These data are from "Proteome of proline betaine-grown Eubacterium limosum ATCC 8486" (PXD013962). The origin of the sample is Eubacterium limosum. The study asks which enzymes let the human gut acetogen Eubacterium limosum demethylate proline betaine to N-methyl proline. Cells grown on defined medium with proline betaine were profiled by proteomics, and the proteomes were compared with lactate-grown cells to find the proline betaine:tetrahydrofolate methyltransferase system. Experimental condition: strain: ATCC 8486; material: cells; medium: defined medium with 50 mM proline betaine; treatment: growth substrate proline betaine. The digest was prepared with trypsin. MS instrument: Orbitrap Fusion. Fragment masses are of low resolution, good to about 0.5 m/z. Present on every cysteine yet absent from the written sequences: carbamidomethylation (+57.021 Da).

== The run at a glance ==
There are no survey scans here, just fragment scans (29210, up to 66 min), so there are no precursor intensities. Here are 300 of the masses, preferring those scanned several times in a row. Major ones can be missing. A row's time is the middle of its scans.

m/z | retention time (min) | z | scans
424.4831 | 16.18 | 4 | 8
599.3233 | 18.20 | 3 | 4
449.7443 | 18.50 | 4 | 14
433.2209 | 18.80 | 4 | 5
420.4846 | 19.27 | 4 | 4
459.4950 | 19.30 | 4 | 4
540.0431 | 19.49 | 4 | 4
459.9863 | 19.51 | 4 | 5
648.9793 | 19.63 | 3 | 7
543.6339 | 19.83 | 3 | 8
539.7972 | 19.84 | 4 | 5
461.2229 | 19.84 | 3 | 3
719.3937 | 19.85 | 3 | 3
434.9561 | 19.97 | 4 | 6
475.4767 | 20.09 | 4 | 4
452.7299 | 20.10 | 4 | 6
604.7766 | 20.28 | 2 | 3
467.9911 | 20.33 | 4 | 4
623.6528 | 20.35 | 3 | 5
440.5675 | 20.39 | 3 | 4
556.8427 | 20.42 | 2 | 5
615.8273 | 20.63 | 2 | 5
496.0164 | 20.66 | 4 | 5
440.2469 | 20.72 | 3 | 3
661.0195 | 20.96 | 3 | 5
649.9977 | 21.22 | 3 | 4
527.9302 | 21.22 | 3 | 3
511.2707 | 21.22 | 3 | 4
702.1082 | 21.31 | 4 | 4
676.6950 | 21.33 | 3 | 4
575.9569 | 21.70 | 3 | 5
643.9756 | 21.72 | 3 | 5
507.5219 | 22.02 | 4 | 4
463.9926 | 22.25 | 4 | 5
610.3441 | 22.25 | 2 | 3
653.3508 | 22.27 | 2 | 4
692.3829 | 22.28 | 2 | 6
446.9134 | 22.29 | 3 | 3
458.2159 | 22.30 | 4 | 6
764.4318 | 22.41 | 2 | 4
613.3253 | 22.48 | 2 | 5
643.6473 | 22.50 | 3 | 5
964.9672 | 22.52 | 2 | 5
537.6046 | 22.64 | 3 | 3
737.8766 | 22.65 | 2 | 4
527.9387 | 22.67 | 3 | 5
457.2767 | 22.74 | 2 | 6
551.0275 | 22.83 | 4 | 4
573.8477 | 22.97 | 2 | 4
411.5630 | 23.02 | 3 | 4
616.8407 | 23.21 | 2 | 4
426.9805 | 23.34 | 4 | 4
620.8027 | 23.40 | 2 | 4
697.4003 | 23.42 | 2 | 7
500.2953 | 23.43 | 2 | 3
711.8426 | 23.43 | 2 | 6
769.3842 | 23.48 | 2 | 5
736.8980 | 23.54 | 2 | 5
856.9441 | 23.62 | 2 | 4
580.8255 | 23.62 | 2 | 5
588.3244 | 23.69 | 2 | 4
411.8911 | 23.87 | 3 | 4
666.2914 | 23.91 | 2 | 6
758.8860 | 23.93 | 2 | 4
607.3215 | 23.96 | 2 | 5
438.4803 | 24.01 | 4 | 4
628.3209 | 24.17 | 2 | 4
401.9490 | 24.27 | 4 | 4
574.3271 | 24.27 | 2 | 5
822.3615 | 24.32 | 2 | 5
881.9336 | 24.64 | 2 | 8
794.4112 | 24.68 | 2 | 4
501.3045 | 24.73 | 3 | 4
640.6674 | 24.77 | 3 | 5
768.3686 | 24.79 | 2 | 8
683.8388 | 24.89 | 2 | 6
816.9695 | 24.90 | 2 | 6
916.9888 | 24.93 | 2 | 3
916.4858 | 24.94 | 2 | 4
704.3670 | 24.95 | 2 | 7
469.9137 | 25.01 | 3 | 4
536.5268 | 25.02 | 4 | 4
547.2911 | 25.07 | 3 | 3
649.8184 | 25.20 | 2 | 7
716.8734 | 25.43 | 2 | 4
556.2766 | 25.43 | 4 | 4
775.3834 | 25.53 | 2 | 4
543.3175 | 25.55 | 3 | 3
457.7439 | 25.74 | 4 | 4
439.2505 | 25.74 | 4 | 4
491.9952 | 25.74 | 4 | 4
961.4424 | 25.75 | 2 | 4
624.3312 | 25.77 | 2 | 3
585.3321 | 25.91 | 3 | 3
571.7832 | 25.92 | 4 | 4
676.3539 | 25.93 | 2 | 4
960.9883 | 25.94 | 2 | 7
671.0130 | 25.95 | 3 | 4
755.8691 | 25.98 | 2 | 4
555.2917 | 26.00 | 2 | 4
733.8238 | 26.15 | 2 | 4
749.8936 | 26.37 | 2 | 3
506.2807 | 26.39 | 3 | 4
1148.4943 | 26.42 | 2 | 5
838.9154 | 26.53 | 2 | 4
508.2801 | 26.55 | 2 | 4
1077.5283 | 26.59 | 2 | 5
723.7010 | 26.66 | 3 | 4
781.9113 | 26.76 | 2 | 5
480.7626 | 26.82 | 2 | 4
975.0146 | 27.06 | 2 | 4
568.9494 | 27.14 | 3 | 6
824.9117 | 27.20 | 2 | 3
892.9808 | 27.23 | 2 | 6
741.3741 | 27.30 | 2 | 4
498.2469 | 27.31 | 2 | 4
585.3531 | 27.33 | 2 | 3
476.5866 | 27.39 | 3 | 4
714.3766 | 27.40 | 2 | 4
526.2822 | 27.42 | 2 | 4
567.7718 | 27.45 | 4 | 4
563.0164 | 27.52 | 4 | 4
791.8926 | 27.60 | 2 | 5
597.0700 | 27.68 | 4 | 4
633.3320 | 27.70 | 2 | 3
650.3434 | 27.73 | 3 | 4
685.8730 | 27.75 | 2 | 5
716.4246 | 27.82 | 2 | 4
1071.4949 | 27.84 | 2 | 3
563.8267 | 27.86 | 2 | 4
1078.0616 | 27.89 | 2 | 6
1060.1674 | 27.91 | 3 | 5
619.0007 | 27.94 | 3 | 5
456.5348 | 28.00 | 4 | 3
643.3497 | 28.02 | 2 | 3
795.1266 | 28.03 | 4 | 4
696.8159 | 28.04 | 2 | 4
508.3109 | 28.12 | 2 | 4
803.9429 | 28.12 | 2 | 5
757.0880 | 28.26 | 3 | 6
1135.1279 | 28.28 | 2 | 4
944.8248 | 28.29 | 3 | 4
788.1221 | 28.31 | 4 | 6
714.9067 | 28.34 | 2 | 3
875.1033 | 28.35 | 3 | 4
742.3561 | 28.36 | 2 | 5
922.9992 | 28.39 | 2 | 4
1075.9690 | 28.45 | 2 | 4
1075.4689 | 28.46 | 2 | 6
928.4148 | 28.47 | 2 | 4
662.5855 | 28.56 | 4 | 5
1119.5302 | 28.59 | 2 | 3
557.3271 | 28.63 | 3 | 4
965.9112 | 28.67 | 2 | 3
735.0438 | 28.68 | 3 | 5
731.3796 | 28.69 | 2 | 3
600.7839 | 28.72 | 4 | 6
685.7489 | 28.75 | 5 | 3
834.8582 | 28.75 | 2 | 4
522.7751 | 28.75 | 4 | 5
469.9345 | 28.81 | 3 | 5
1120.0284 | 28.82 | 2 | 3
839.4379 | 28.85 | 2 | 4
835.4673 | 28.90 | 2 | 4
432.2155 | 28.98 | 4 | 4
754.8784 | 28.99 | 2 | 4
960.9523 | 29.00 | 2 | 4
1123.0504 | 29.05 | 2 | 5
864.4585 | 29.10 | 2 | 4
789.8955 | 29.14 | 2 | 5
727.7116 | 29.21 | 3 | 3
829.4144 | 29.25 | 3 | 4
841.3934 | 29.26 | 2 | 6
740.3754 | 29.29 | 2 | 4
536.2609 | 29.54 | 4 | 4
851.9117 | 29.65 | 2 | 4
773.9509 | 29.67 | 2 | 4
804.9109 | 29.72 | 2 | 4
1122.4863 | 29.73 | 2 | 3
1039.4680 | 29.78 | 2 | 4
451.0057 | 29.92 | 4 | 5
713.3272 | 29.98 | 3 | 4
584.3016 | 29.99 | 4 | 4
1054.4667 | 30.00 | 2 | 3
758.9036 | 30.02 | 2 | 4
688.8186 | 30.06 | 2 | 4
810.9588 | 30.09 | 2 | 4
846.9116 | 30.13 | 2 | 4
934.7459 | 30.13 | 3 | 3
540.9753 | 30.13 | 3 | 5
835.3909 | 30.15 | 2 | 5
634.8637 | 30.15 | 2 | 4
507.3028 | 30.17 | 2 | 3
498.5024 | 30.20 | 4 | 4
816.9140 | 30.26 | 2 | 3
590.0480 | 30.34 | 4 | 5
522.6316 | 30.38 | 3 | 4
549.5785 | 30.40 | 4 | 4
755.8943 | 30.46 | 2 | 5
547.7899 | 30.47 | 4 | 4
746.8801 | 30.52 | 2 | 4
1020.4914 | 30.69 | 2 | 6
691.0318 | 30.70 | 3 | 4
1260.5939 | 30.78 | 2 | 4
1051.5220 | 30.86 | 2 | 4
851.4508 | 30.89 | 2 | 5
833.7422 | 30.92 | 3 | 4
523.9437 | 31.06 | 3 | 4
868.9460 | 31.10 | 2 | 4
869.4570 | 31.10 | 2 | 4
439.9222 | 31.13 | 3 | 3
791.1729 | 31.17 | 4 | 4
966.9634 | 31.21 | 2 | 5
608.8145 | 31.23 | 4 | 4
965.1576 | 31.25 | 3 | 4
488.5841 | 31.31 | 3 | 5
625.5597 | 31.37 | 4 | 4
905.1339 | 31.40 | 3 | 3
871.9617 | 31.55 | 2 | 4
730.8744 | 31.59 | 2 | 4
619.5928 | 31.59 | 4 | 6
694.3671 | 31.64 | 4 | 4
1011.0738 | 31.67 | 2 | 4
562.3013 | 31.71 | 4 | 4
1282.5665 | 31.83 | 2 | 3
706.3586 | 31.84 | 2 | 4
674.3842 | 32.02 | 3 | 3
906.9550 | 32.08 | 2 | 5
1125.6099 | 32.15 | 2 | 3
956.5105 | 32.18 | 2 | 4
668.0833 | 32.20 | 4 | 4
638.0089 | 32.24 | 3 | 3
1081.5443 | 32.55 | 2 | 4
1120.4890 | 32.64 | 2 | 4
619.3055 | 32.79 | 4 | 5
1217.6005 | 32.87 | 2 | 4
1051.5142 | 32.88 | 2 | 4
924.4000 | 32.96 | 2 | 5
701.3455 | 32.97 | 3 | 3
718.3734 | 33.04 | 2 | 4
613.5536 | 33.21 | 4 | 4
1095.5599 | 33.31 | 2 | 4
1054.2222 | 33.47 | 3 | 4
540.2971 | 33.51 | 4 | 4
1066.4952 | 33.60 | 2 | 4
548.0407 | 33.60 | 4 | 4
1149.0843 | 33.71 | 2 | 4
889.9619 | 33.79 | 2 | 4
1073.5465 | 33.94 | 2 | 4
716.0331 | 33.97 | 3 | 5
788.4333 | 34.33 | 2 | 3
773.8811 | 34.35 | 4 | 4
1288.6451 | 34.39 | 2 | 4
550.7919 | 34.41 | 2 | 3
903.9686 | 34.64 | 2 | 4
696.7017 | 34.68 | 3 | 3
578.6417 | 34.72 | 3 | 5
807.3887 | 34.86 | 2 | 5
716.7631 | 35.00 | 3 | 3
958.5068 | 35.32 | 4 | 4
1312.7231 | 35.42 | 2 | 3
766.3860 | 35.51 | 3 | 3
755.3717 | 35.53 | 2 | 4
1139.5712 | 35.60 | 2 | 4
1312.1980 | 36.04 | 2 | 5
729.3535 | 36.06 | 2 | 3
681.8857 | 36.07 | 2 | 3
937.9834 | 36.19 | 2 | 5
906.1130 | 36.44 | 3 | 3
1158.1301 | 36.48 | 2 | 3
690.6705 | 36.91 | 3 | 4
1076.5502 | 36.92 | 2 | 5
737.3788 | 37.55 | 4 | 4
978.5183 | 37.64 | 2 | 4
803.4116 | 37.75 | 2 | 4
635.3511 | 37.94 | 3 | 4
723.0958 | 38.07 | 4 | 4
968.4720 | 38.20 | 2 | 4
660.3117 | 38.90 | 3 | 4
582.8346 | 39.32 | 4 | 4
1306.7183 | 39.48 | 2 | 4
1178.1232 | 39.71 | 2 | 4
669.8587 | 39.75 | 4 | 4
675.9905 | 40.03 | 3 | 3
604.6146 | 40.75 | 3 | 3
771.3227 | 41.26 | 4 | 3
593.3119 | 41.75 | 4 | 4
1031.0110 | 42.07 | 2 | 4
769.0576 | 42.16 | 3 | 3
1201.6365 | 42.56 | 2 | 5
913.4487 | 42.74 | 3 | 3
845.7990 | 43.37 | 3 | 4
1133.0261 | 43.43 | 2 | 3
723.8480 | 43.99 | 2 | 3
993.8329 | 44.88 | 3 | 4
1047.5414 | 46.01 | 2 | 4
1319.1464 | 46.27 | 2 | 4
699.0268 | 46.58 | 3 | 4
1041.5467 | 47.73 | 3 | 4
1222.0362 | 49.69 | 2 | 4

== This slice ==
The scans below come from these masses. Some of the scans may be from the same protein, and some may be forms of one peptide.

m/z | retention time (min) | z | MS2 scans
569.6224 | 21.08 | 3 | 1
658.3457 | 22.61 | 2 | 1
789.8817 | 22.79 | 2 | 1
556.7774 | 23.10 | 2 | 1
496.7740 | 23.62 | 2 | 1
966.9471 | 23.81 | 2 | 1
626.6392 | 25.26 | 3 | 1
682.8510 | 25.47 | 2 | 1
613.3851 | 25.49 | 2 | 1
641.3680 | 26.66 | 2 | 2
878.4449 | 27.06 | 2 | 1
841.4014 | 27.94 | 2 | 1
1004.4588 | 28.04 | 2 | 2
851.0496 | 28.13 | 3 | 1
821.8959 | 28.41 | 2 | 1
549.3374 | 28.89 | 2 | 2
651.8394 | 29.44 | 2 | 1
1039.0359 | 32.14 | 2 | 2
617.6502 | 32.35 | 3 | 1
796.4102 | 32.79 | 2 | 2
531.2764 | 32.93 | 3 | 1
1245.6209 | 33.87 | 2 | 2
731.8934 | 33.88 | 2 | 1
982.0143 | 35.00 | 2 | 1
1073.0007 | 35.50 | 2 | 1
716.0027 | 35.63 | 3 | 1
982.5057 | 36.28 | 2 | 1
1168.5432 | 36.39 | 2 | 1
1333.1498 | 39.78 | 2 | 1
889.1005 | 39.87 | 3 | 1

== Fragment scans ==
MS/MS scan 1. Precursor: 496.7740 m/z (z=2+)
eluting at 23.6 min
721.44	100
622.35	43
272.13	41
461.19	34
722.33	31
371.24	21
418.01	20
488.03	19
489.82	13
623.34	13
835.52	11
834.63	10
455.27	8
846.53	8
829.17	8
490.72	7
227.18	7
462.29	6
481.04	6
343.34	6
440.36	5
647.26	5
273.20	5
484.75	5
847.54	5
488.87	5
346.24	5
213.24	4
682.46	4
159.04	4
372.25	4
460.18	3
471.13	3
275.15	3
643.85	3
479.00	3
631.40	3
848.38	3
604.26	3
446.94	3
Sequence: TGIVEFAQK (prob. 0.99)
From: Bifunctional purine biosynthesis protein PurH (purH, A0AAC9W3A8)
Marked peaks: 159.04 is b2, 272.13 is b3, 275.15 is y2, 343.34 is a4, 346.24 is y3, 371.24 is b4, 372.25 is b4 13C, 418.01 is y7(2+), 488.03 is prec-H2O(2+), 604.26 is y5-H2O, 622.35 is y5, 623.34 is y5 13C, 647.26 is b6, 721.44 is y6, 722.33 is y6 13C, 834.63 is y7, 846.53 is b8, 847.54 is b8 13C

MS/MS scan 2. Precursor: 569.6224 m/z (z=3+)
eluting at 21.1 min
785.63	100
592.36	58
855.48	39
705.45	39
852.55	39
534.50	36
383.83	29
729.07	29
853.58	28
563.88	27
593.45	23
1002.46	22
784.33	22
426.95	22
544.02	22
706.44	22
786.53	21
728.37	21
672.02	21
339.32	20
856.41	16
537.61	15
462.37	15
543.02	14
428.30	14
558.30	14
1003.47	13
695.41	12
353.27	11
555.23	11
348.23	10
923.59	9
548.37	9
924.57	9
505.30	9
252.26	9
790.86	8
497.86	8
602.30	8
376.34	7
Sequence: HNICTSAAFISETKK (prob. 0.99)
From: Endolytic murein transglycosylase (mltG, A0AAC9W284)
Marked peaks: 252.26 is b2, 348.23 is b3-NH3, 353.27 is y6(2+), 376.34 is y3, 383.83 is b7-H2O(2+), 426.95 is y7(2+), 428.30 is b8(2+), 462.37 is y8(2+), 497.86 is y9(2+), 505.30 is y4, 558.30 is b10(2+), 563.88 is prec-H2O(3+), 592.36 is y5, 593.45 is y5 13C, 672.02 is y12(2+), 695.41 is b6-H2O, 705.45 is y6, 706.44 is y6 13C, 728.37 is y13(2+), 784.33 is b7, 785.63 is y14(2+), 852.55 is y7, 855.48 is b8, 856.41 is b8 13C, 923.59 is y8, 1002.46 is b9, 1003.47 is b9 13C

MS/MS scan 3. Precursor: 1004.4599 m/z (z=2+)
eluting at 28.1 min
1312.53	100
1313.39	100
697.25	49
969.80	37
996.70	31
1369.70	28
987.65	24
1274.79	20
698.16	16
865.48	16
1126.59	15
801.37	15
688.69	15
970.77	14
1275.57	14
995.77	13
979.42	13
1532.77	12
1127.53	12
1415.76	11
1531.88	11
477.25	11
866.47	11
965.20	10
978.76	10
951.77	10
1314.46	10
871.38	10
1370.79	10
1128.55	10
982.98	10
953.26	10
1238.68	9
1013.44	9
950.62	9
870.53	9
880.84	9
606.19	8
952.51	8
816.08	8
Sequence: FTEVYNQNFMQQTTEK (prob. 0.99)
From: Endolytic murein transglycosylase (mltG, A0AAC9W284)
Marked peaks: 477.25 is b4, 606.19 is y5, 816.08 is y13(2+), 865.48 is y7 or b7-NH3, 880.84 is y14(2+), 979.42 is b8-NH3, 995.77 is prec-H2O(2+), 996.70 is b8, 1126.59 is y9 or b9-NH3, 1274.79 is b10, 1531.88 is y12, 1532.77 is y12 13C

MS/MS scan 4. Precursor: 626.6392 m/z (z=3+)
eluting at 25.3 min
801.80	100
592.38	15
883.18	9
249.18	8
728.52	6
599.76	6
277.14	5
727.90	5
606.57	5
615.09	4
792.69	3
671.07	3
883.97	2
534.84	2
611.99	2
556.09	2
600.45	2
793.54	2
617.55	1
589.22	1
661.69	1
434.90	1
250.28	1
Sequence: LYFNETLEGHNADVQK (prob. 0.90)
From: Endolytic murein transglycosylase (mltG, A0AAC9W284)
Marked peaks: 249.18 is a2, 277.14 is b2, 606.57 is y11(2+), 671.07 is y12(2+), 727.90 is y13(2+), 801.80 is y14(2+), 883.18 is y15(2+)

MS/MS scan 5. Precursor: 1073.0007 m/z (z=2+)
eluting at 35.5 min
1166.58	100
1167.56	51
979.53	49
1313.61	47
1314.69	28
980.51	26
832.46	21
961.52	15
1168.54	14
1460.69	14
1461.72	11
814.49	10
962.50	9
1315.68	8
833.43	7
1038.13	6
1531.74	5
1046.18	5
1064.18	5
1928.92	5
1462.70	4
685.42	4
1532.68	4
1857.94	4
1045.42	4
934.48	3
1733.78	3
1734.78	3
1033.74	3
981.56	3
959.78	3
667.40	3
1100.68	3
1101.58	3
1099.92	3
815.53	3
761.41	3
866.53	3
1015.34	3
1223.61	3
Sequence: GAVLASDAFFPFDDCATAAAK (prob. 0.90)
From: Bifunctional purine biosynthesis protein PurH (purH, A0AAC9W3A8)
Marked peaks: 667.40 is b8-H2O, 685.42 is b8, 814.49 is b9-H2O, 815.53 is b9-H2O 13C, 832.46 is b9, 833.43 is b9 13C, 961.52 is b10-H2O, 962.50 is b10-H2O 13C, 979.53 is b10, 980.51 is b10 13C, 1064.18 is prec-H2O(2+), 1166.58 is y11, 1167.56 is y11 13C, 1223.61 is b12, 1313.61 is y12, 1314.69 is y12 13C, 1460.69 is y13, 1461.72 is y13 13C, 1531.74 is y14, 1532.68 is y14 13C, 1733.78 is y16, 1734.78 is y16 13C

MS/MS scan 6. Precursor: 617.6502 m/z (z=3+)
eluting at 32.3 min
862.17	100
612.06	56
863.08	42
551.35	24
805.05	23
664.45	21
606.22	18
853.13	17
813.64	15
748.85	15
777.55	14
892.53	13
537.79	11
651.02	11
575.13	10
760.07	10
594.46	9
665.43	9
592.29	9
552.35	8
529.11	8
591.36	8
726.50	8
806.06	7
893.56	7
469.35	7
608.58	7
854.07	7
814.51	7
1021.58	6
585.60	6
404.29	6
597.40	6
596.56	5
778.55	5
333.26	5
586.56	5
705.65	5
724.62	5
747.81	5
Sequence: KPTDKEMEDLLFAWK (prob. 0.99)
From: Bifunctional purine biosynthesis protein PurH (purH, A0AAC9W3A8)
Marked peaks: 333.26 is y2, 404.29 is y3, 537.79 is b9(2+), 551.35 is y4, 575.13 is y14(3+), 594.46 is b10(2+), 612.06 is prec-H2O(3+), 651.02 is b11(2+), 664.45 is y5, 665.43 is y5 13C, 705.65 is y11(2+), 724.62 is b12(2+), 760.07 is b13(2+), 777.55 is y6, 778.55 is y6 13C, 813.64 is y13(2+), 853.13 is b14(2+) or y14-H2O(2+), 862.17 is y14(2+), 892.53 is y7, 893.56 is y7 13C, 1021.58 is y8

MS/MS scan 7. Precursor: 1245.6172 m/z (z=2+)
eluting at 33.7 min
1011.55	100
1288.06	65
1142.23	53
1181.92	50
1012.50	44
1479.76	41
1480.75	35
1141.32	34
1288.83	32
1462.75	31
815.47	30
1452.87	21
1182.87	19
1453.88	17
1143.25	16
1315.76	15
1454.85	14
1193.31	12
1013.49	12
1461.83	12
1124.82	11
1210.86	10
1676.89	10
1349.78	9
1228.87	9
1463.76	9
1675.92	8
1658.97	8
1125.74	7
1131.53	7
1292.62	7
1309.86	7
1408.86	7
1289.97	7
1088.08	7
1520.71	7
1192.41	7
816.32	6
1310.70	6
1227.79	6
Sequence: IDSPYNTYQNLGLPVGPICSPGK (prob. 0.90)
From: Endolytic murein transglycosylase (mltG, A0AAC9W284)
Marked peaks: 815.47 is y8, 816.32 is y8 13C, 1011.55 is y10, 1012.50 is y10 13C, 1088.08 is y20(2+), 1124.82 is y11, 1125.74 is y11 13C, 1131.53 is y21(2+), 1181.92 is y12, 1182.87 is y12 13C, 1292.62 is b11-NH3, 1309.86 is b11, 1310.70 is b11 13C, 1408.86 is y14, 1461.83 is b13-H2O, 1462.75 is b13-NH3, 1463.76 is b13-NH3 13C, 1479.76 is b13, 1480.75 is b13 13C, 1658.97 is b15-NH3, 1675.92 is b15, 1676.89 is b15 13C

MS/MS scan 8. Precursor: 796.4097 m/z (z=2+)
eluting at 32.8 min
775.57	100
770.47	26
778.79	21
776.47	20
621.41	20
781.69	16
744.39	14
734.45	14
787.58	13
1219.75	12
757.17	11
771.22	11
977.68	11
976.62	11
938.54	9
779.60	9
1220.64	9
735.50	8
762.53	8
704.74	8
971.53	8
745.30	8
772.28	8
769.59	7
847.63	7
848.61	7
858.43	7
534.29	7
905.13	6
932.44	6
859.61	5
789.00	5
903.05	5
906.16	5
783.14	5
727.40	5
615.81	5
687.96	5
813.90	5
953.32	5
Sequence: LAGMGWEILSTGGTAK (prob. 0.90)
From: Bifunctional purine biosynthesis protein PurH (purH, A0AAC9W3A8)
Marked peaks: 534.29 is y6, 621.41 is y7, 704.74 is y14(2+), 727.40 is b7-H2O, 734.45 is y8, 735.50 is y8 13C, 787.58 is prec-H2O(2+), 847.63 is y9, 858.43 is b8, 971.53 is b9, 976.62 is y10, 1219.75 is y12, 1220.64 is y12 13C

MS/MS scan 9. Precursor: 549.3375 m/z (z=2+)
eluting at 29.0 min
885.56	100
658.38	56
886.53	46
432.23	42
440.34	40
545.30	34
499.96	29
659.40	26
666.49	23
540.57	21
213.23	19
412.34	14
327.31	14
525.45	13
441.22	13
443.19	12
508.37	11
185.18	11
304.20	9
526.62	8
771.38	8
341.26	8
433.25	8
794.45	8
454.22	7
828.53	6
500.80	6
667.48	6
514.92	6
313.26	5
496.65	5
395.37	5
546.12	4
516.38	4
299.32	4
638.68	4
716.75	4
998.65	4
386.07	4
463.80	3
Sequence: VLGGLLIQER (prob. 0.99)
From: Bifunctional purine biosynthesis protein PurH (purH, A0AAC9W3A8)
Marked peaks: 185.18 is a2, 213.23 is b2, 299.32 is a4, 304.20 is y2, 327.31 is b4, 412.34 is a5, 432.23 is y3, 433.25 is y3 13C, 440.34 is b5, 441.22 is b5 13C, 443.19 is y8(2+), 499.96 is y9(2+), 525.45 is a6, 540.57 is prec-H2O(2+), 545.30 is y4, 546.12 is y4 13C, 658.38 is y5, 659.40 is y5 13C, 666.49 is b7, 667.48 is b7 13C, 771.38 is y6, 794.45 is b8, 828.53 is y7, 885.56 is y8, 886.53 is y8 13C, 998.65 is y9

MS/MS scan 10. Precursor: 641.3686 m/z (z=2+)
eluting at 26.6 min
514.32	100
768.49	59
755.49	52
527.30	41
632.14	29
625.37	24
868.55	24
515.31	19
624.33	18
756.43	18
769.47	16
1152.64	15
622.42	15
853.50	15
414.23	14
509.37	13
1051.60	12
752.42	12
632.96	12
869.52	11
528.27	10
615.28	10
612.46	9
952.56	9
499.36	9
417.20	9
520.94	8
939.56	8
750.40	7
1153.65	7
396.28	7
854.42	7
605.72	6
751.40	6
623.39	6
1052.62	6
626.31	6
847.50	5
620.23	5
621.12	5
Sequence: AGITAIIQPGGAGR (prob. 0.99)
From: Bifunctional purine biosynthesis protein PurH (purH, A0AAC9W3A8)
Marked peaks: 396.28 is b5-H2O, 414.23 is b5, 417.20 is y5, 499.36 is a6, 509.37 is b6-H2O, 514.32 is y6, 515.31 is y6 13C, 520.94 is y11(2+), 527.30 is b6, 528.27 is b6 13C, 612.46 is a7, 622.42 is b7-H2O, 623.39 is b7-H2O 13C, 624.33 is y7-H2O, 625.37 is y7-NH3, 626.31 is y7-NH3 13C, 750.40 is b8-H2O, 755.49 is y8, 756.43 is y8 13C, 768.49 is b8, 769.47 is b8 13C, 847.50 is b9-H2O, 868.55 is y9, 869.52 is y9 13C, 939.56 is y10

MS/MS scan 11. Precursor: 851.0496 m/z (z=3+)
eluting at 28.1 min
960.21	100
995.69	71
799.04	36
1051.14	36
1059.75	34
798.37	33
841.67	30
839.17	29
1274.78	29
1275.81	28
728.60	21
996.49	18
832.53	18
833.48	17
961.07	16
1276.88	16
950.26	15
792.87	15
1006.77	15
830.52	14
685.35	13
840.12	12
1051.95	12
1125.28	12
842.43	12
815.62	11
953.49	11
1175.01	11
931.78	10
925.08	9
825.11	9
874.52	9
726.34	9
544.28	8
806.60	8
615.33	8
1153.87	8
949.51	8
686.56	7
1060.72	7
Sequence: GTSGMQAGNYEMNHAMSVPDIVNK (prob. 0.90)
From: Endolytic murein transglycosylase (mltG, A0AAC9W284)
Marked peaks: 544.28 is b6-H2O, 685.35 is y6, 728.60 is y13(2+), 792.87 is y14(2+), 798.37 is y22(3+), 874.52 is y15(2+), 925.08 is b18-H2O(2+), 931.78 is y16(2+), 949.51 is b10-H2O, 960.21 is y17(2+), 995.69 is y18(2+), 1059.75 is y19(2+), 1125.28 is y20(2+), 1153.87 is y21(2+)

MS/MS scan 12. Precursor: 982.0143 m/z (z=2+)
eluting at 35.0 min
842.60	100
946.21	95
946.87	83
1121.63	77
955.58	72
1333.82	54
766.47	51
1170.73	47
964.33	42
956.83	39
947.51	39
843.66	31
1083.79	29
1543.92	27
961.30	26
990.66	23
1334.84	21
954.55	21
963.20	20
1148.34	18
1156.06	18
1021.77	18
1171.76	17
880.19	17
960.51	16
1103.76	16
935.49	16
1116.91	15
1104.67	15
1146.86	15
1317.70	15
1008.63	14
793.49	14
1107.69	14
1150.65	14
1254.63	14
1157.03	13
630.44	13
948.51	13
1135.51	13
Sequence: MLNGDVYSGAIPVLLSEGK (prob. 0.90)
From: Endolytic murein transglycosylase (mltG, A0AAC9W284)
Marked peaks: 630.44 is b6, 793.49 is b7, 842.60 is y8, 843.66 is y8 13C, 955.58 is y9, 1008.63 is b10 or y10-H2O, 1083.79 is y11, 1121.63 is b11, 1170.73 is y12, 1171.76 is y12 13C, 1317.70 is b13, 1333.82 is y13, 1334.84 is y13 13C, 1543.92 is b15

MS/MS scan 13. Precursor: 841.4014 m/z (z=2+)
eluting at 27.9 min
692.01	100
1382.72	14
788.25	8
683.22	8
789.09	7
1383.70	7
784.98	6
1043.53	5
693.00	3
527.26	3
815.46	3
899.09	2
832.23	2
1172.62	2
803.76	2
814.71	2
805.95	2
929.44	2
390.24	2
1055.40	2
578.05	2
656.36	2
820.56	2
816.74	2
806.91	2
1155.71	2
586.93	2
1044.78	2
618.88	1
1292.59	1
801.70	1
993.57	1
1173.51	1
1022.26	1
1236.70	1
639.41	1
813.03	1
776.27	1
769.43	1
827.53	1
Sequence: IWPLENCIEHGGEK (prob. 0.99)
From: Bifunctional purine biosynthesis protein PurH (purH, A0AAC9W3A8)
Marked peaks: 390.24 is y4, 527.26 is y5, 656.36 is y6, 683.22 is y12-H2O(2+), 692.01 is y12(2+), 784.98 is y13(2+), 929.44 is y8, 1043.53 is y9, 1172.62 is y10, 1173.51 is y10 13C, 1382.72 is y12, 1383.70 is y12 13C

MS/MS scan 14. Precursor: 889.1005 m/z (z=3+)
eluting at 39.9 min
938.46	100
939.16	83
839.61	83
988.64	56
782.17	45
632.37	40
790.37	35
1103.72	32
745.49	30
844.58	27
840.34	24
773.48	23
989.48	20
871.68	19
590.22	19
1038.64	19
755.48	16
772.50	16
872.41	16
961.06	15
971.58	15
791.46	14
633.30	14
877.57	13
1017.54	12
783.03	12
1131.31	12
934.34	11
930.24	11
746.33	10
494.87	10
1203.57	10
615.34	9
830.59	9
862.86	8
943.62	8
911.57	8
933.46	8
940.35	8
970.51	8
Sequence: NFNDVTVVVDPEDYDVVLNELEK (prob. 0.90)
From: Bifunctional purine biosynthesis protein PurH (purH, A0AAC9W3A8)
Marked peaks: 590.22 is b5, 615.34 is y5-NH3, 632.37 is y5, 633.30 is y5 13C, 745.49 is y6, 746.33 is y6 13C, 772.50 is b7-H2O, 782.17 is y13(2+), 790.37 is b7, 791.46 is b7 13C, 839.61 is y14(2+), 844.58 is y7, 872.41 is b8-NH3, 911.57 is b16(2+), 938.46 is y16(2+), 943.62 is y8, 961.06 is b17(2+), 970.51 is b9-H2O, 971.58 is b9-NH3, 1017.54 is b18(2+), 1038.64 is y18(2+), 1103.72 is b10

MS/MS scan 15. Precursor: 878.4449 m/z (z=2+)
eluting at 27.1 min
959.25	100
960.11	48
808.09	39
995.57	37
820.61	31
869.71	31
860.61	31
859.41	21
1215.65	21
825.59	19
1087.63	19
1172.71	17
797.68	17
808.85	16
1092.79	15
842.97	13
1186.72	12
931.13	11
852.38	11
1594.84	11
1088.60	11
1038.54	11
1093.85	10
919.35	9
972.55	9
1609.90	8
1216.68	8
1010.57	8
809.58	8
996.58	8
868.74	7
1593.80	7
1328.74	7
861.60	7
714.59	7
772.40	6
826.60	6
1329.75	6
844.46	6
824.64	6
Sequence: VGGDVLKDTVTMTYEK (prob. 0.99)
From: Bifunctional purine biosynthesis protein PurH (purH, A0AAC9W3A8)
Marked peaks: 714.59 is y12(2+), 772.40 is y6, 869.71 is prec-H2O(2+), 972.55 is y8, 1087.63 is y9, 1088.60 is y9 13C, 1215.65 is y10, 1328.74 is y11, 1329.75 is y11 13C, 1609.90 is b15

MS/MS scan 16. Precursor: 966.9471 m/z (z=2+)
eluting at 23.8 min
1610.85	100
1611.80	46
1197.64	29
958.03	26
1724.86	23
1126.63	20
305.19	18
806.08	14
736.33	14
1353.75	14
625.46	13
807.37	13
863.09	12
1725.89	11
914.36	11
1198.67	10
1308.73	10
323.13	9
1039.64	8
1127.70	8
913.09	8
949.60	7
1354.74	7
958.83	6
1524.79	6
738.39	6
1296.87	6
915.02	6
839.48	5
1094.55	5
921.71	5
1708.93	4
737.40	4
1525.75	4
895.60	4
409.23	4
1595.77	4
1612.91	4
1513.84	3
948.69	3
Sequence: HANPCGVASAETISEAYR (prob. 0.99)
From: Bifunctional purine biosynthesis protein PurH (purH, A0AAC9W3A8)
Marked peaks: 305.19 is b3-H2O, 323.13 is b3, 409.23 is y3, 625.46 is y5, 736.33 is b7, 737.40 is b7 13C, 738.39 is y6, 806.08 is y15(2+), 807.37 is b8, 839.48 is y7, 863.09 is y16(2+), 958.03 is prec-H2O(2+), 1039.64 is y9, 1094.55 is b11, 1126.63 is y10, 1127.70 is y10 13C, 1197.64 is y11, 1198.67 is y11 13C, 1296.87 is y12, 1308.73 is b13, 1353.75 is y13, 1354.74 is y13 13C, 1513.84 is y14, 1524.79 is b15, 1525.75 is b15 13C, 1595.77 is b16, 1610.85 is y15, 1611.80 is y15 13C, 1724.86 is y16, 1725.89 is y16 13C

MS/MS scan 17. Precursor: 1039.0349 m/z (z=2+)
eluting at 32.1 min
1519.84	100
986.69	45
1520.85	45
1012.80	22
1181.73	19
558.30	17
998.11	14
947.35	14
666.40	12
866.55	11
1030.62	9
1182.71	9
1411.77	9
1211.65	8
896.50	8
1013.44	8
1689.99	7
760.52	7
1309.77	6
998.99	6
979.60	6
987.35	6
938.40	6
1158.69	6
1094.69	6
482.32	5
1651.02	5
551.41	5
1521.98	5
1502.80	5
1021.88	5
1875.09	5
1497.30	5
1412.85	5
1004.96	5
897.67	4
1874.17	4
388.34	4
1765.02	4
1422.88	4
Sequence: IAQNMPLQSDITVDYALGK (prob. 0.99)
From: Endolytic murein transglycosylase (mltG, A0AAC9W284)
Marked peaks: 388.34 is y4, 551.41 is y5, 558.30 is b5, 666.40 is y6, 760.52 is y14(2+), 866.55 is y8, 896.50 is b8, 897.67 is b8 13C, 947.35 is y17(2+), 979.60 is y9, 1094.69 is y10, 1181.73 is y11, 1182.71 is y11 13C, 1211.65 is b11, 1309.77 is y12, 1411.77 is b13, 1412.85 is b13 13C, 1422.88 is y13, 1502.80 is y14-NH3, 1519.84 is y14, 1520.85 is y14 13C, 1651.02 is y15, 1689.99 is b15, 1765.02 is y16, 1874.17 is b17

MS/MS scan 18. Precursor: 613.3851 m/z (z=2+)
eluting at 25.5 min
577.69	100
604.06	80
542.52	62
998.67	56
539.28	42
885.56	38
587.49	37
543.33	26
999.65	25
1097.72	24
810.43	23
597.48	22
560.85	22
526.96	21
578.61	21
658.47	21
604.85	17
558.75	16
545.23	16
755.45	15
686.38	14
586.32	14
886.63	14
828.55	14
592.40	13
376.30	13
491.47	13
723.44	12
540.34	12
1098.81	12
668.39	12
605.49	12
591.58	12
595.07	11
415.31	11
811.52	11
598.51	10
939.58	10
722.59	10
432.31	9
Compared with scan 9, this peptide measures about 128.10 Da heavier. Recurring here: that scan's y3, y4, y5, y7, y8 and y9.
Sequence: KVLGGLLIQER (prob. 0.99)
From: Bifunctional purine biosynthesis protein PurH (purH, A0AAC9W3A8)
Marked peaks: 432.31 is y3, 545.23 is y4, 604.06 is prec-H2O(2+), 658.47 is y5, 828.55 is y7, 885.56 is y8, 886.63 is y8 13C, 998.67 is y9, 999.65 is y9 13C, 1097.72 is y10, 1098.81 is y10 13C

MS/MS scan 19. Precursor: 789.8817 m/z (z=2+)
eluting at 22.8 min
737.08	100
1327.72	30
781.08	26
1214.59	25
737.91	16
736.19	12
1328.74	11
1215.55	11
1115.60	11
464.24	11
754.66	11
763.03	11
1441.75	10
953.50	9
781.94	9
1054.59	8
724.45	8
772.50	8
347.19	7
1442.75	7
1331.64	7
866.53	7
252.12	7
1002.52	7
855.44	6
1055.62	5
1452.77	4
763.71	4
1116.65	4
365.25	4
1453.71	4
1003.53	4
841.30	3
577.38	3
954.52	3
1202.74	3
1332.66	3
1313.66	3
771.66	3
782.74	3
Against scan 2, this peptide measures about 128.10 Da lighter. Recurring here: scan 2's b2, b8 and b9. Moved by the same mass: scan 2's y5 to 464.24 (y4 here), y6 to 577.38 (y5 here), y7 to 724.45 (y6 here).
Sequence: HNICTSAAFISETK (prob. 0.99)
From: Endolytic murein transglycosylase (mltG, A0AAC9W284)
Marked peaks: 252.12 is b2, 347.19 is b3-H2O, 365.25 is b3, 464.24 is y4, 577.38 is y5, 724.45 is y6, 781.08 is prec-H2O(2+), 855.44 is b8, 866.53 is y8, 953.50 is y9, 954.52 is y9 13C, 1002.52 is b9, 1003.53 is b9 13C, 1054.59 is y10, 1055.62 is y10 13C, 1115.60 is b10, 1116.65 is b10 13C, 1202.74 is b11, 1214.59 is y11, 1215.55 is y11 13C, 1313.66 is b12-H2O, 1327.72 is y12, 1328.74 is y12 13C, 1331.64 is b12, 1332.66 is b12 13C, 1441.75 is y13, 1442.75 is y13 13C

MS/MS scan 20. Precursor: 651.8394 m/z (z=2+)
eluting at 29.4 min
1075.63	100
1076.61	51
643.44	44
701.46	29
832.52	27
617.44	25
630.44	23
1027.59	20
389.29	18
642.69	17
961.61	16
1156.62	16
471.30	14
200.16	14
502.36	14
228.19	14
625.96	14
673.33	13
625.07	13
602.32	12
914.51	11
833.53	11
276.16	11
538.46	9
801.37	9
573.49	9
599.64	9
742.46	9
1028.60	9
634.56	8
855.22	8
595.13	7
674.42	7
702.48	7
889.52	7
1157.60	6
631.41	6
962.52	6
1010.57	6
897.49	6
Sequence: NINEMAQILEK (prob. 0.99)
From: Endolytic murein transglycosylase (mltG, A0AAC9W284)
Marked peaks: 200.16 is a2, 228.19 is b2, 276.16 is y2, 389.29 is y3, 471.30 is b4, 502.36 is y4, 538.46 is y9(2+), 595.13 is y10(2+), 602.32 is b5, 630.44 is y5, 631.41 is y5 13C, 642.69 is prec-H2O(2+), 673.33 is b6, 674.42 is b6 13C, 701.46 is y6, 702.48 is y6 13C, 801.37 is b7, 832.52 is y7, 833.53 is y7 13C, 897.49 is b8-NH3, 914.51 is b8, 961.61 is y8, 962.52 is y8 13C, 1010.57 is b9-NH3, 1027.59 is b9, 1028.60 is b9 13C, 1075.63 is y9, 1076.61 is y9 13C, 1156.62 is b10, 1157.60 is b10 13C

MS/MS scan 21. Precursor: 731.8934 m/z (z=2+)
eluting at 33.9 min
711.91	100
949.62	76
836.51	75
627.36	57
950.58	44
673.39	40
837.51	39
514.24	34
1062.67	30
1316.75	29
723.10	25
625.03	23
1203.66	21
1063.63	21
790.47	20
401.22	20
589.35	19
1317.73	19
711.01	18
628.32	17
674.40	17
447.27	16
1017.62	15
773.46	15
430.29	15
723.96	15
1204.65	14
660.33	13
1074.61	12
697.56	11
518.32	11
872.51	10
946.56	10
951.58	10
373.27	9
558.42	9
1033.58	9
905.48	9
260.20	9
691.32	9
Sequence: DVGEILYDQGLIK (prob. 0.99)
From: Endolytic murein transglycosylase (mltG, A0AAC9W284)
Marked peaks: 260.20 is y2, 373.27 is y3 or a4, 401.22 is b4, 430.29 is y4, 514.24 is b5, 558.42 is y5, 625.03 is y11(2+), 627.36 is b6, 628.32 is b6 13C, 673.39 is y6, 674.40 is y6 13C, 723.10 is prec-H2O(2+), 790.47 is b7, 836.51 is y7, 837.51 is y7 13C, 905.48 is b8, 949.62 is y8, 950.58 is y8 13C, 1033.58 is b9, 1062.67 is y9, 1063.63 is y9 13C, 1203.66 is b11, 1204.65 is b11 13C, 1316.75 is b12, 1317.73 is b12 13C

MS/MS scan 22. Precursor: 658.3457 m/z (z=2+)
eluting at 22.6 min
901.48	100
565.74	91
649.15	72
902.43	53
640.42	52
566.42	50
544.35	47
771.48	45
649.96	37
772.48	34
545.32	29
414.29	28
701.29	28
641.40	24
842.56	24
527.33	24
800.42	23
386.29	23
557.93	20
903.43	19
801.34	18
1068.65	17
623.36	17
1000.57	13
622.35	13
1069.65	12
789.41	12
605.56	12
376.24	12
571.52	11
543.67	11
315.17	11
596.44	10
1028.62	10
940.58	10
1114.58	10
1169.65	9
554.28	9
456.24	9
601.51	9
Sequence: SSIDAAINPAQTK (prob. 0.99)
From: Endolytic murein transglycosylase (mltG, A0AAC9W284)
Marked peaks: 376.24 is y3, 386.29 is y7(2+), 456.24 is b5-H2O, 527.33 is b6-H2O or y5-NH3, 544.35 is y5, 571.52 is y11(2+), 640.42 is b7-H2O, 649.15 is prec-H2O(2+), 771.48 is y7, 842.56 is y8, 940.58 is b10, 1028.62 is y10, 1068.65 is b11, 1069.65 is b11 13C, 1169.65 is b12

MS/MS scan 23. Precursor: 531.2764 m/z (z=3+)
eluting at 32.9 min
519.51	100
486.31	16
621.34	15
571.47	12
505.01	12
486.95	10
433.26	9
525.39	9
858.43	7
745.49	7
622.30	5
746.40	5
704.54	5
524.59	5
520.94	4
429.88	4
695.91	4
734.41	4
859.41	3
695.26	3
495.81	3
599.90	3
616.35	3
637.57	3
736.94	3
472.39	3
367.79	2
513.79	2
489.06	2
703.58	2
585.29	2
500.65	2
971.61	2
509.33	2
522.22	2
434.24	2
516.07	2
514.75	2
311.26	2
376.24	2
The same neutral mass as scan 8, at another charge and at about the same time. Recurring here: scan 8's b8, b9, y7, y8 and y14(2+).
Sequence: LAGMGWEILSTGGTAK (prob. 0.99)
From: Bifunctional purine biosynthesis protein PurH (purH, A0AAC9W3A8)
Marked peaks: 367.79 is y8(2+), 376.24 is y4, 429.88 is b8(2+), 433.26 is y5, 434.24 is y5 13C, 486.31 is b9(2+), 525.39 is prec-H2O(3+), 571.47 is b11-H2O(2+), 599.90 is b12-H2O(2+), 616.35 is b6, 621.34 is y7, 622.30 is y7 13C, 704.54 is y14(2+), 734.41 is y8, 745.49 is b7, 858.43 is b8, 859.41 is b8 13C, 971.61 is b9

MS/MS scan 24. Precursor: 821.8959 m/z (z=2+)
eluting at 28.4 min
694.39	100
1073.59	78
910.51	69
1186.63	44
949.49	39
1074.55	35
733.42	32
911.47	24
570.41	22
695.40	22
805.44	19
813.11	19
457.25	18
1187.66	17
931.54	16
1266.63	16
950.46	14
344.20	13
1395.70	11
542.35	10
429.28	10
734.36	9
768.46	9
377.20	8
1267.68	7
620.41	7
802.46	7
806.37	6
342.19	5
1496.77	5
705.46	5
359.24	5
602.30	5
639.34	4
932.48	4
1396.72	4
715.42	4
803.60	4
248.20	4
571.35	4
Sequence: LDDILYSEPGYETK (prob. 0.99)
From: Bifunctional purine biosynthesis protein PurH (purH, A0AAC9W3A8)
Marked peaks: 248.20 is y2, 344.20 is b3, 359.24 is y3-H2O, 377.20 is y3, 429.28 is a4, 457.25 is b4, 542.35 is a5, 570.41 is b5, 571.35 is b5 13C, 694.39 is y6, 695.40 is y6 13C, 705.46 is a6, 715.42 is b6-H2O, 733.42 is b6, 734.36 is b6 13C, 802.46 is b7-H2O, 803.60 is b7-H2O 13C, 805.44 is y7-H2O, 813.11 is prec-H2O(2+), 910.51 is y8, 911.47 is y8 13C, 931.54 is b8-H2O, 949.49 is b8, 950.46 is b8 13C, 1073.59 is y9, 1074.55 is y9 13C, 1186.63 is y10, 1187.66 is y10 13C, 1266.63 is b11, 1267.68 is b11 13C, 1395.70 is b12, 1496.77 is b13

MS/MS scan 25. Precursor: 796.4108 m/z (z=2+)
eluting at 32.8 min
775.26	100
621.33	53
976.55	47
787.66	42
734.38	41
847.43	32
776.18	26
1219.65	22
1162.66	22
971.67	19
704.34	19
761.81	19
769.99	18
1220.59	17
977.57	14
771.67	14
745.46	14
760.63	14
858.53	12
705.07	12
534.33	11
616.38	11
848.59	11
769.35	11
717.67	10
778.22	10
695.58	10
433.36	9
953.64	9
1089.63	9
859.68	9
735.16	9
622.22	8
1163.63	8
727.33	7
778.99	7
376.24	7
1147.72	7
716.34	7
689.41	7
Same neutral mass as scan 23, in a different charge state and at about the same time. The peaks in common include scan 23's b7, b8, b9, y4, y5, y7, y8 and y14(2+).
Sequence: LAGMGWEILSTGGTAK (prob. 0.99)
From: Bifunctional purine biosynthesis protein PurH (purH, A0AAC9W3A8)
Marked peaks: 376.24 is y4, 433.36 is y5, 534.33 is y6, 616.38 is b6, 621.33 is y7, 622.22 is y7 13C, 695.58 is y14-H2O(2+), 704.34 is y14(2+), 716.34 is y8-H2O, 727.33 is b7-H2O, 734.38 is y8, 745.46 is b7, 787.66 is prec-H2O(2+), 847.43 is y9, 848.59 is y9 13C, 858.53 is b8, 859.68 is b8 13C, 971.67 is b9, 976.55 is y10, 977.57 is y10 13C, 1162.66 is y11, 1163.63 is y11 13C, 1219.65 is y12, 1220.59 is y12 13C

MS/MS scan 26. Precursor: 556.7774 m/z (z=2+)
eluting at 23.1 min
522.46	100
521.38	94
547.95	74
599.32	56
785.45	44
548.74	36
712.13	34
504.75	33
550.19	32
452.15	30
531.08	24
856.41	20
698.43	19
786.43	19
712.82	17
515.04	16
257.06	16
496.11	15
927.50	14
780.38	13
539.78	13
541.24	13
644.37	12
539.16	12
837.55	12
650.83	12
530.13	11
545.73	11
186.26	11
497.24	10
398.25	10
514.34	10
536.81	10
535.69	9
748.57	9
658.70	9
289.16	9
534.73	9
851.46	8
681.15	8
Sequence: ANAASVFYNR (prob. 0.99)
From: Endolytic murein transglycosylase (mltG, A0AAC9W284)
Marked peaks: 186.26 is b2, 257.06 is b3, 289.16 is y2, 398.25 is b5-NH3, 452.15 is y3, 514.34 is b6, 521.38 is y9(2+), 547.95 is prec-H2O(2+), 599.32 is y4, 644.37 is b7-NH3, 698.43 is y5, 785.45 is y6, 786.43 is y6 13C, 856.41 is y7, 927.50 is y8

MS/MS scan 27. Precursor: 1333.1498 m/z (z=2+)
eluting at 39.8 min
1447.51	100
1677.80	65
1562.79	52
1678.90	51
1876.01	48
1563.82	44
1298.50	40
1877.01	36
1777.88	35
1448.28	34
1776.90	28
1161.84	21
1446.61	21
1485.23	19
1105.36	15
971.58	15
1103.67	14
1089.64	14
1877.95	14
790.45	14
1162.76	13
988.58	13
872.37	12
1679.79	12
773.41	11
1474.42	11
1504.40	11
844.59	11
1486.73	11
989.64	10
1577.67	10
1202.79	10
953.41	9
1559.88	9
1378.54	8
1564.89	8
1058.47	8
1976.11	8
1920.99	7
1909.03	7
Same neutral mass as scan 14, in a different charge state and at about the same time. Recurring here: scan 14's b7, b10 and y7.
Sequence: NFNDVTVVVDPEDYDVVLNELEK (prob. 0.90)
From: Bifunctional purine biosynthesis protein PurH (purH, A0AAC9W3A8)
Marked peaks: 773.41 is b7-NH3, 790.45 is b7, 844.59 is y7, 872.37 is b8-NH3, 971.58 is b9-NH3, 988.58 is b9, 989.64 is b9 13C, 1058.47 is y9, 1103.67 is b10, 1202.79 is y21(2+), 1562.79 is y13, 1563.82 is y13 13C, 1677.80 is y14, 1678.90 is y14 13C, 1776.90 is y15, 1777.88 is y15 13C, 1876.01 is y16, 1877.01 is y16 13C, 1920.99 is b17

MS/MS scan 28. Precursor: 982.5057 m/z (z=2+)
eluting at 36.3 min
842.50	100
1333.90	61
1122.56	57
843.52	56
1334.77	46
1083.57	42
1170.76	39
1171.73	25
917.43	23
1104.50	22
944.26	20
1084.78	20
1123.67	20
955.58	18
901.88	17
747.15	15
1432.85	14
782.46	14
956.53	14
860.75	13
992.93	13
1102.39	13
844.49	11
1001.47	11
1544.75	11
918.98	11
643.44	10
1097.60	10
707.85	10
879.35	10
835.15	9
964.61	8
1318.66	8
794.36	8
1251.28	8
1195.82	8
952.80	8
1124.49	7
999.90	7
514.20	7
Relative to scan 12, this peptide measures about 0.98 Da heavier. Shared peaks include scan 12's y8, y9, y11, y12 and y13.
Sequence: MLN[+0.9840]GDVYSGAIPVLLSEGK (prob. 0.95)
From: Endolytic murein transglycosylase (mltG, A0AAC9W284)
Marked peaks: 514.20 is b5-H2O, 794.36 is b7, 842.50 is y8, 843.52 is y8 13C, 860.75 is y17(2+), 917.43 is y18(2+), 955.58 is y9, 956.53 is y9 13C, 1083.57 is y11, 1104.50 is b11-H2O, 1122.56 is b11, 1123.67 is b11 13C, 1170.76 is y12, 1171.73 is y12 13C, 1318.66 is b13, 1333.90 is y13, 1334.77 is y13 13C, 1432.85 is y14, 1544.75 is b15

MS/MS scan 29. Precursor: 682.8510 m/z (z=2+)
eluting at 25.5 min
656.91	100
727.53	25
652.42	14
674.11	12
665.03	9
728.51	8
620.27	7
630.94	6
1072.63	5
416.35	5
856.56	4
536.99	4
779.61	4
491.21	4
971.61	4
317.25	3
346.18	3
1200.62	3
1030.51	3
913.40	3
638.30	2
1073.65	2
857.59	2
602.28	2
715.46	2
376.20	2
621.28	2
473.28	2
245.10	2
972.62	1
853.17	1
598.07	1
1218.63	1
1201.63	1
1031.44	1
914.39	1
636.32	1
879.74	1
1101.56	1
Sequence: EYTDEPTIVAVK (prob. 0.99)
From: Bifunctional purine biosynthesis protein PurH (purH, A0AAC9W3A8)
Marked peaks: 317.25 is y3, 376.20 is b3-H2O, 416.35 is y4, 491.21 is b4-H2O, 536.99 is y10(2+), 620.27 is b5-H2O, 621.28 is b5-H2O 13C, 638.30 is b5, 674.11 is prec-H2O(2+), 727.53 is y7, 728.51 is y7 13C, 856.56 is y8, 857.59 is y8 13C, 971.61 is y9, 972.62 is y9 13C, 1030.51 is b9-H2O, 1031.44 is b9-H2O 13C, 1072.63 is y10, 1073.65 is y10 13C, 1101.56 is b10-H2O, 1200.62 is b11-H2O

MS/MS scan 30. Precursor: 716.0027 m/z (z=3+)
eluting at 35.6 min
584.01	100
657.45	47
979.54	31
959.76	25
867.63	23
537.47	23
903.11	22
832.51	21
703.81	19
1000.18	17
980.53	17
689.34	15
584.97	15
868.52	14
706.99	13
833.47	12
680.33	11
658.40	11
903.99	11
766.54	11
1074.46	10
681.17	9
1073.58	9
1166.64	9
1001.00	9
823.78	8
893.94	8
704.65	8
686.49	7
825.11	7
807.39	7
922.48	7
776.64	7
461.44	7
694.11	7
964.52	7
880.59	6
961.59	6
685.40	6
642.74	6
Sequence: GAVLASDAFFPFDDCATAAAK as its M+1 isotope (prob. 0.99)
From: Bifunctional purine biosynthesis protein PurH (purH, A0AAC9W3A8)
Marked peaks: 461.44 is y5, 584.01 is y11(2+), 657.45 is y12(2+), 685.40 is b8, 766.54 is y14(2+), 823.78 is y15(2+), 832.51 is b9, 833.47 is b9 13C, 867.63 is y16(2+), 903.11 is y17(2+), 922.48 is y9, 959.76 is y18(2+), 961.59 is b10-H2O, 964.52 is b19(2+), 979.54 is b10, 980.53 is b10 13C, 1000.18 is b20(2+) or y19-H2O(2+), 1166.64 is y11

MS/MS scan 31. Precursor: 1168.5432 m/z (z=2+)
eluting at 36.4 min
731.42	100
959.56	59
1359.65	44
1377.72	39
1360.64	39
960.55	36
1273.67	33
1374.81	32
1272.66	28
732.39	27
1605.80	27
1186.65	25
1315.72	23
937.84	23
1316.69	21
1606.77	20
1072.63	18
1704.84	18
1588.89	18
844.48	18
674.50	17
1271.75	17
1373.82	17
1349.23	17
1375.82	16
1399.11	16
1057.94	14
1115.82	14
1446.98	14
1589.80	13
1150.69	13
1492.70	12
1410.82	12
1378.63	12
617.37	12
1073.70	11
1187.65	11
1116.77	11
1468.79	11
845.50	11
Sequence: EGVAFEDCIENIDIGGPTMLR (prob. 0.90)
From: Bifunctional purine biosynthesis protein PurH (purH, A0AAC9W3A8)
Marked peaks: 617.37 is y5, 674.50 is y6, 731.42 is y7, 732.39 is y7 13C, 844.48 is y8, 845.50 is y8 13C, 959.56 is y9, 960.55 is y9 13C, 1072.63 is y10, 1073.70 is y10 13C, 1186.65 is y11, 1187.65 is y11 13C, 1315.72 is y12, 1316.69 is y12 13C, 1359.65 is b12-H2O, 1360.64 is b12-H2O 13C, 1377.72 is b12, 1378.63 is b12 13C, 1410.82 is y13-H2O, 1492.70 is b13, 1588.89 is y14, 1589.80 is y14 13C, 1605.80 is b14, 1606.77 is b14 13C

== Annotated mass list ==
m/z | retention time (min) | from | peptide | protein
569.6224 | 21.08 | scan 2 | HNICTSAAFISETKK | mltG
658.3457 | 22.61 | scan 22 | SSIDAAINPAQTK | mltG
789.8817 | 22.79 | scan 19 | HNICTSAAFISETK | mltG
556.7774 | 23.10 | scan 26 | ANAASVFYNR | mltG
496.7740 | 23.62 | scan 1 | TGIVEFAQK | purH
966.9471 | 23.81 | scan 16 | HANPCGVASAETISEAYR | purH
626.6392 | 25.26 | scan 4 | LYFNETLEGHNADVQK | mltG
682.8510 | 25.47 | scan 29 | EYTDEPTIVAVK | purH
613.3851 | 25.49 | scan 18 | KVLGGLLIQER | purH
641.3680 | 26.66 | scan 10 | AGITAIIQPGGAGR | purH
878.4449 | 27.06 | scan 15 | VGGDVLKDTVTMTYEK | purH
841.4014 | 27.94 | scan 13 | IWPLENCIEHGGEK | purH
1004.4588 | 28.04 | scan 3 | FTEVYNQNFMQQTTEK | mltG
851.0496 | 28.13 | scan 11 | GTSGMQAGNYEMNHAMSVPDIVNK | mltG
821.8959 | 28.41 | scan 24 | LDDILYSEPGYETK | purH
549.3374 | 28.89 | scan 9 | VLGGLLIQER | purH
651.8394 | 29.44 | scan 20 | NINEMAQILEK | mltG
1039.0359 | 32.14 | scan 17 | IAQNMPLQSDITVDYALGK | mltG
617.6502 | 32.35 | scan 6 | KPTDKEMEDLLFAWK | purH
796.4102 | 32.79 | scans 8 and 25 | LAGMGWEILSTGGTAK | purH
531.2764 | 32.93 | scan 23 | LAGMGWEILSTGGTAK | purH
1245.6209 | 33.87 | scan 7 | IDSPYNTYQNLGLPVGPICSPGK | mltG
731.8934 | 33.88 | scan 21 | DVGEILYDQGLIK | mltG
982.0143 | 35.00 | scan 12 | MLNGDVYSGAIPVLLSEGK | mltG
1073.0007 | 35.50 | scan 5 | GAVLASDAFFPFDDCATAAAK | purH
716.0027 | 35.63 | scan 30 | GAVLASDAFFPFDDCATAAAK as its M+1 isotope | purH
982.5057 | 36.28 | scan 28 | MLN[+0.9840]GDVYSGAIPVLLSEGK | mltG
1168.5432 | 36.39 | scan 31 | EGVAFEDCIENIDIGGPTMLR | purH
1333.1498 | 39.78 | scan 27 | NFNDVTVVVDPEDYDVVLNELEK | purH
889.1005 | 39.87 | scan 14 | NFNDVTVVVDPEDYDVVLNELEK | purH

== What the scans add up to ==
- Scans 1, 5, 6, 8, 9, 10, 13, 14, 15, 16, 18, 23, 24, 25, 27, 29, 30 and 31: 14 peptides of Bifunctional purine biosynthesis protein PurH (purH, A0AAC9W3A8). These scans cover residues 11-35, 110-130, 135-157, 192-207, 262-291, 352-376, 391-405, 434-447 and 450-484 of its 510 residues.
- Scans 2, 3, 4, 7, 11, 12, 17, 19, 20, 21, 22, 26 and 28: 12 peptides of Endolytic murein transglycosylase (mltG, A0AAC9W284). These scans cover residues 201-213, 228-296, 346-361, 386-414, 426-461 and 474-489 of its 493 residues.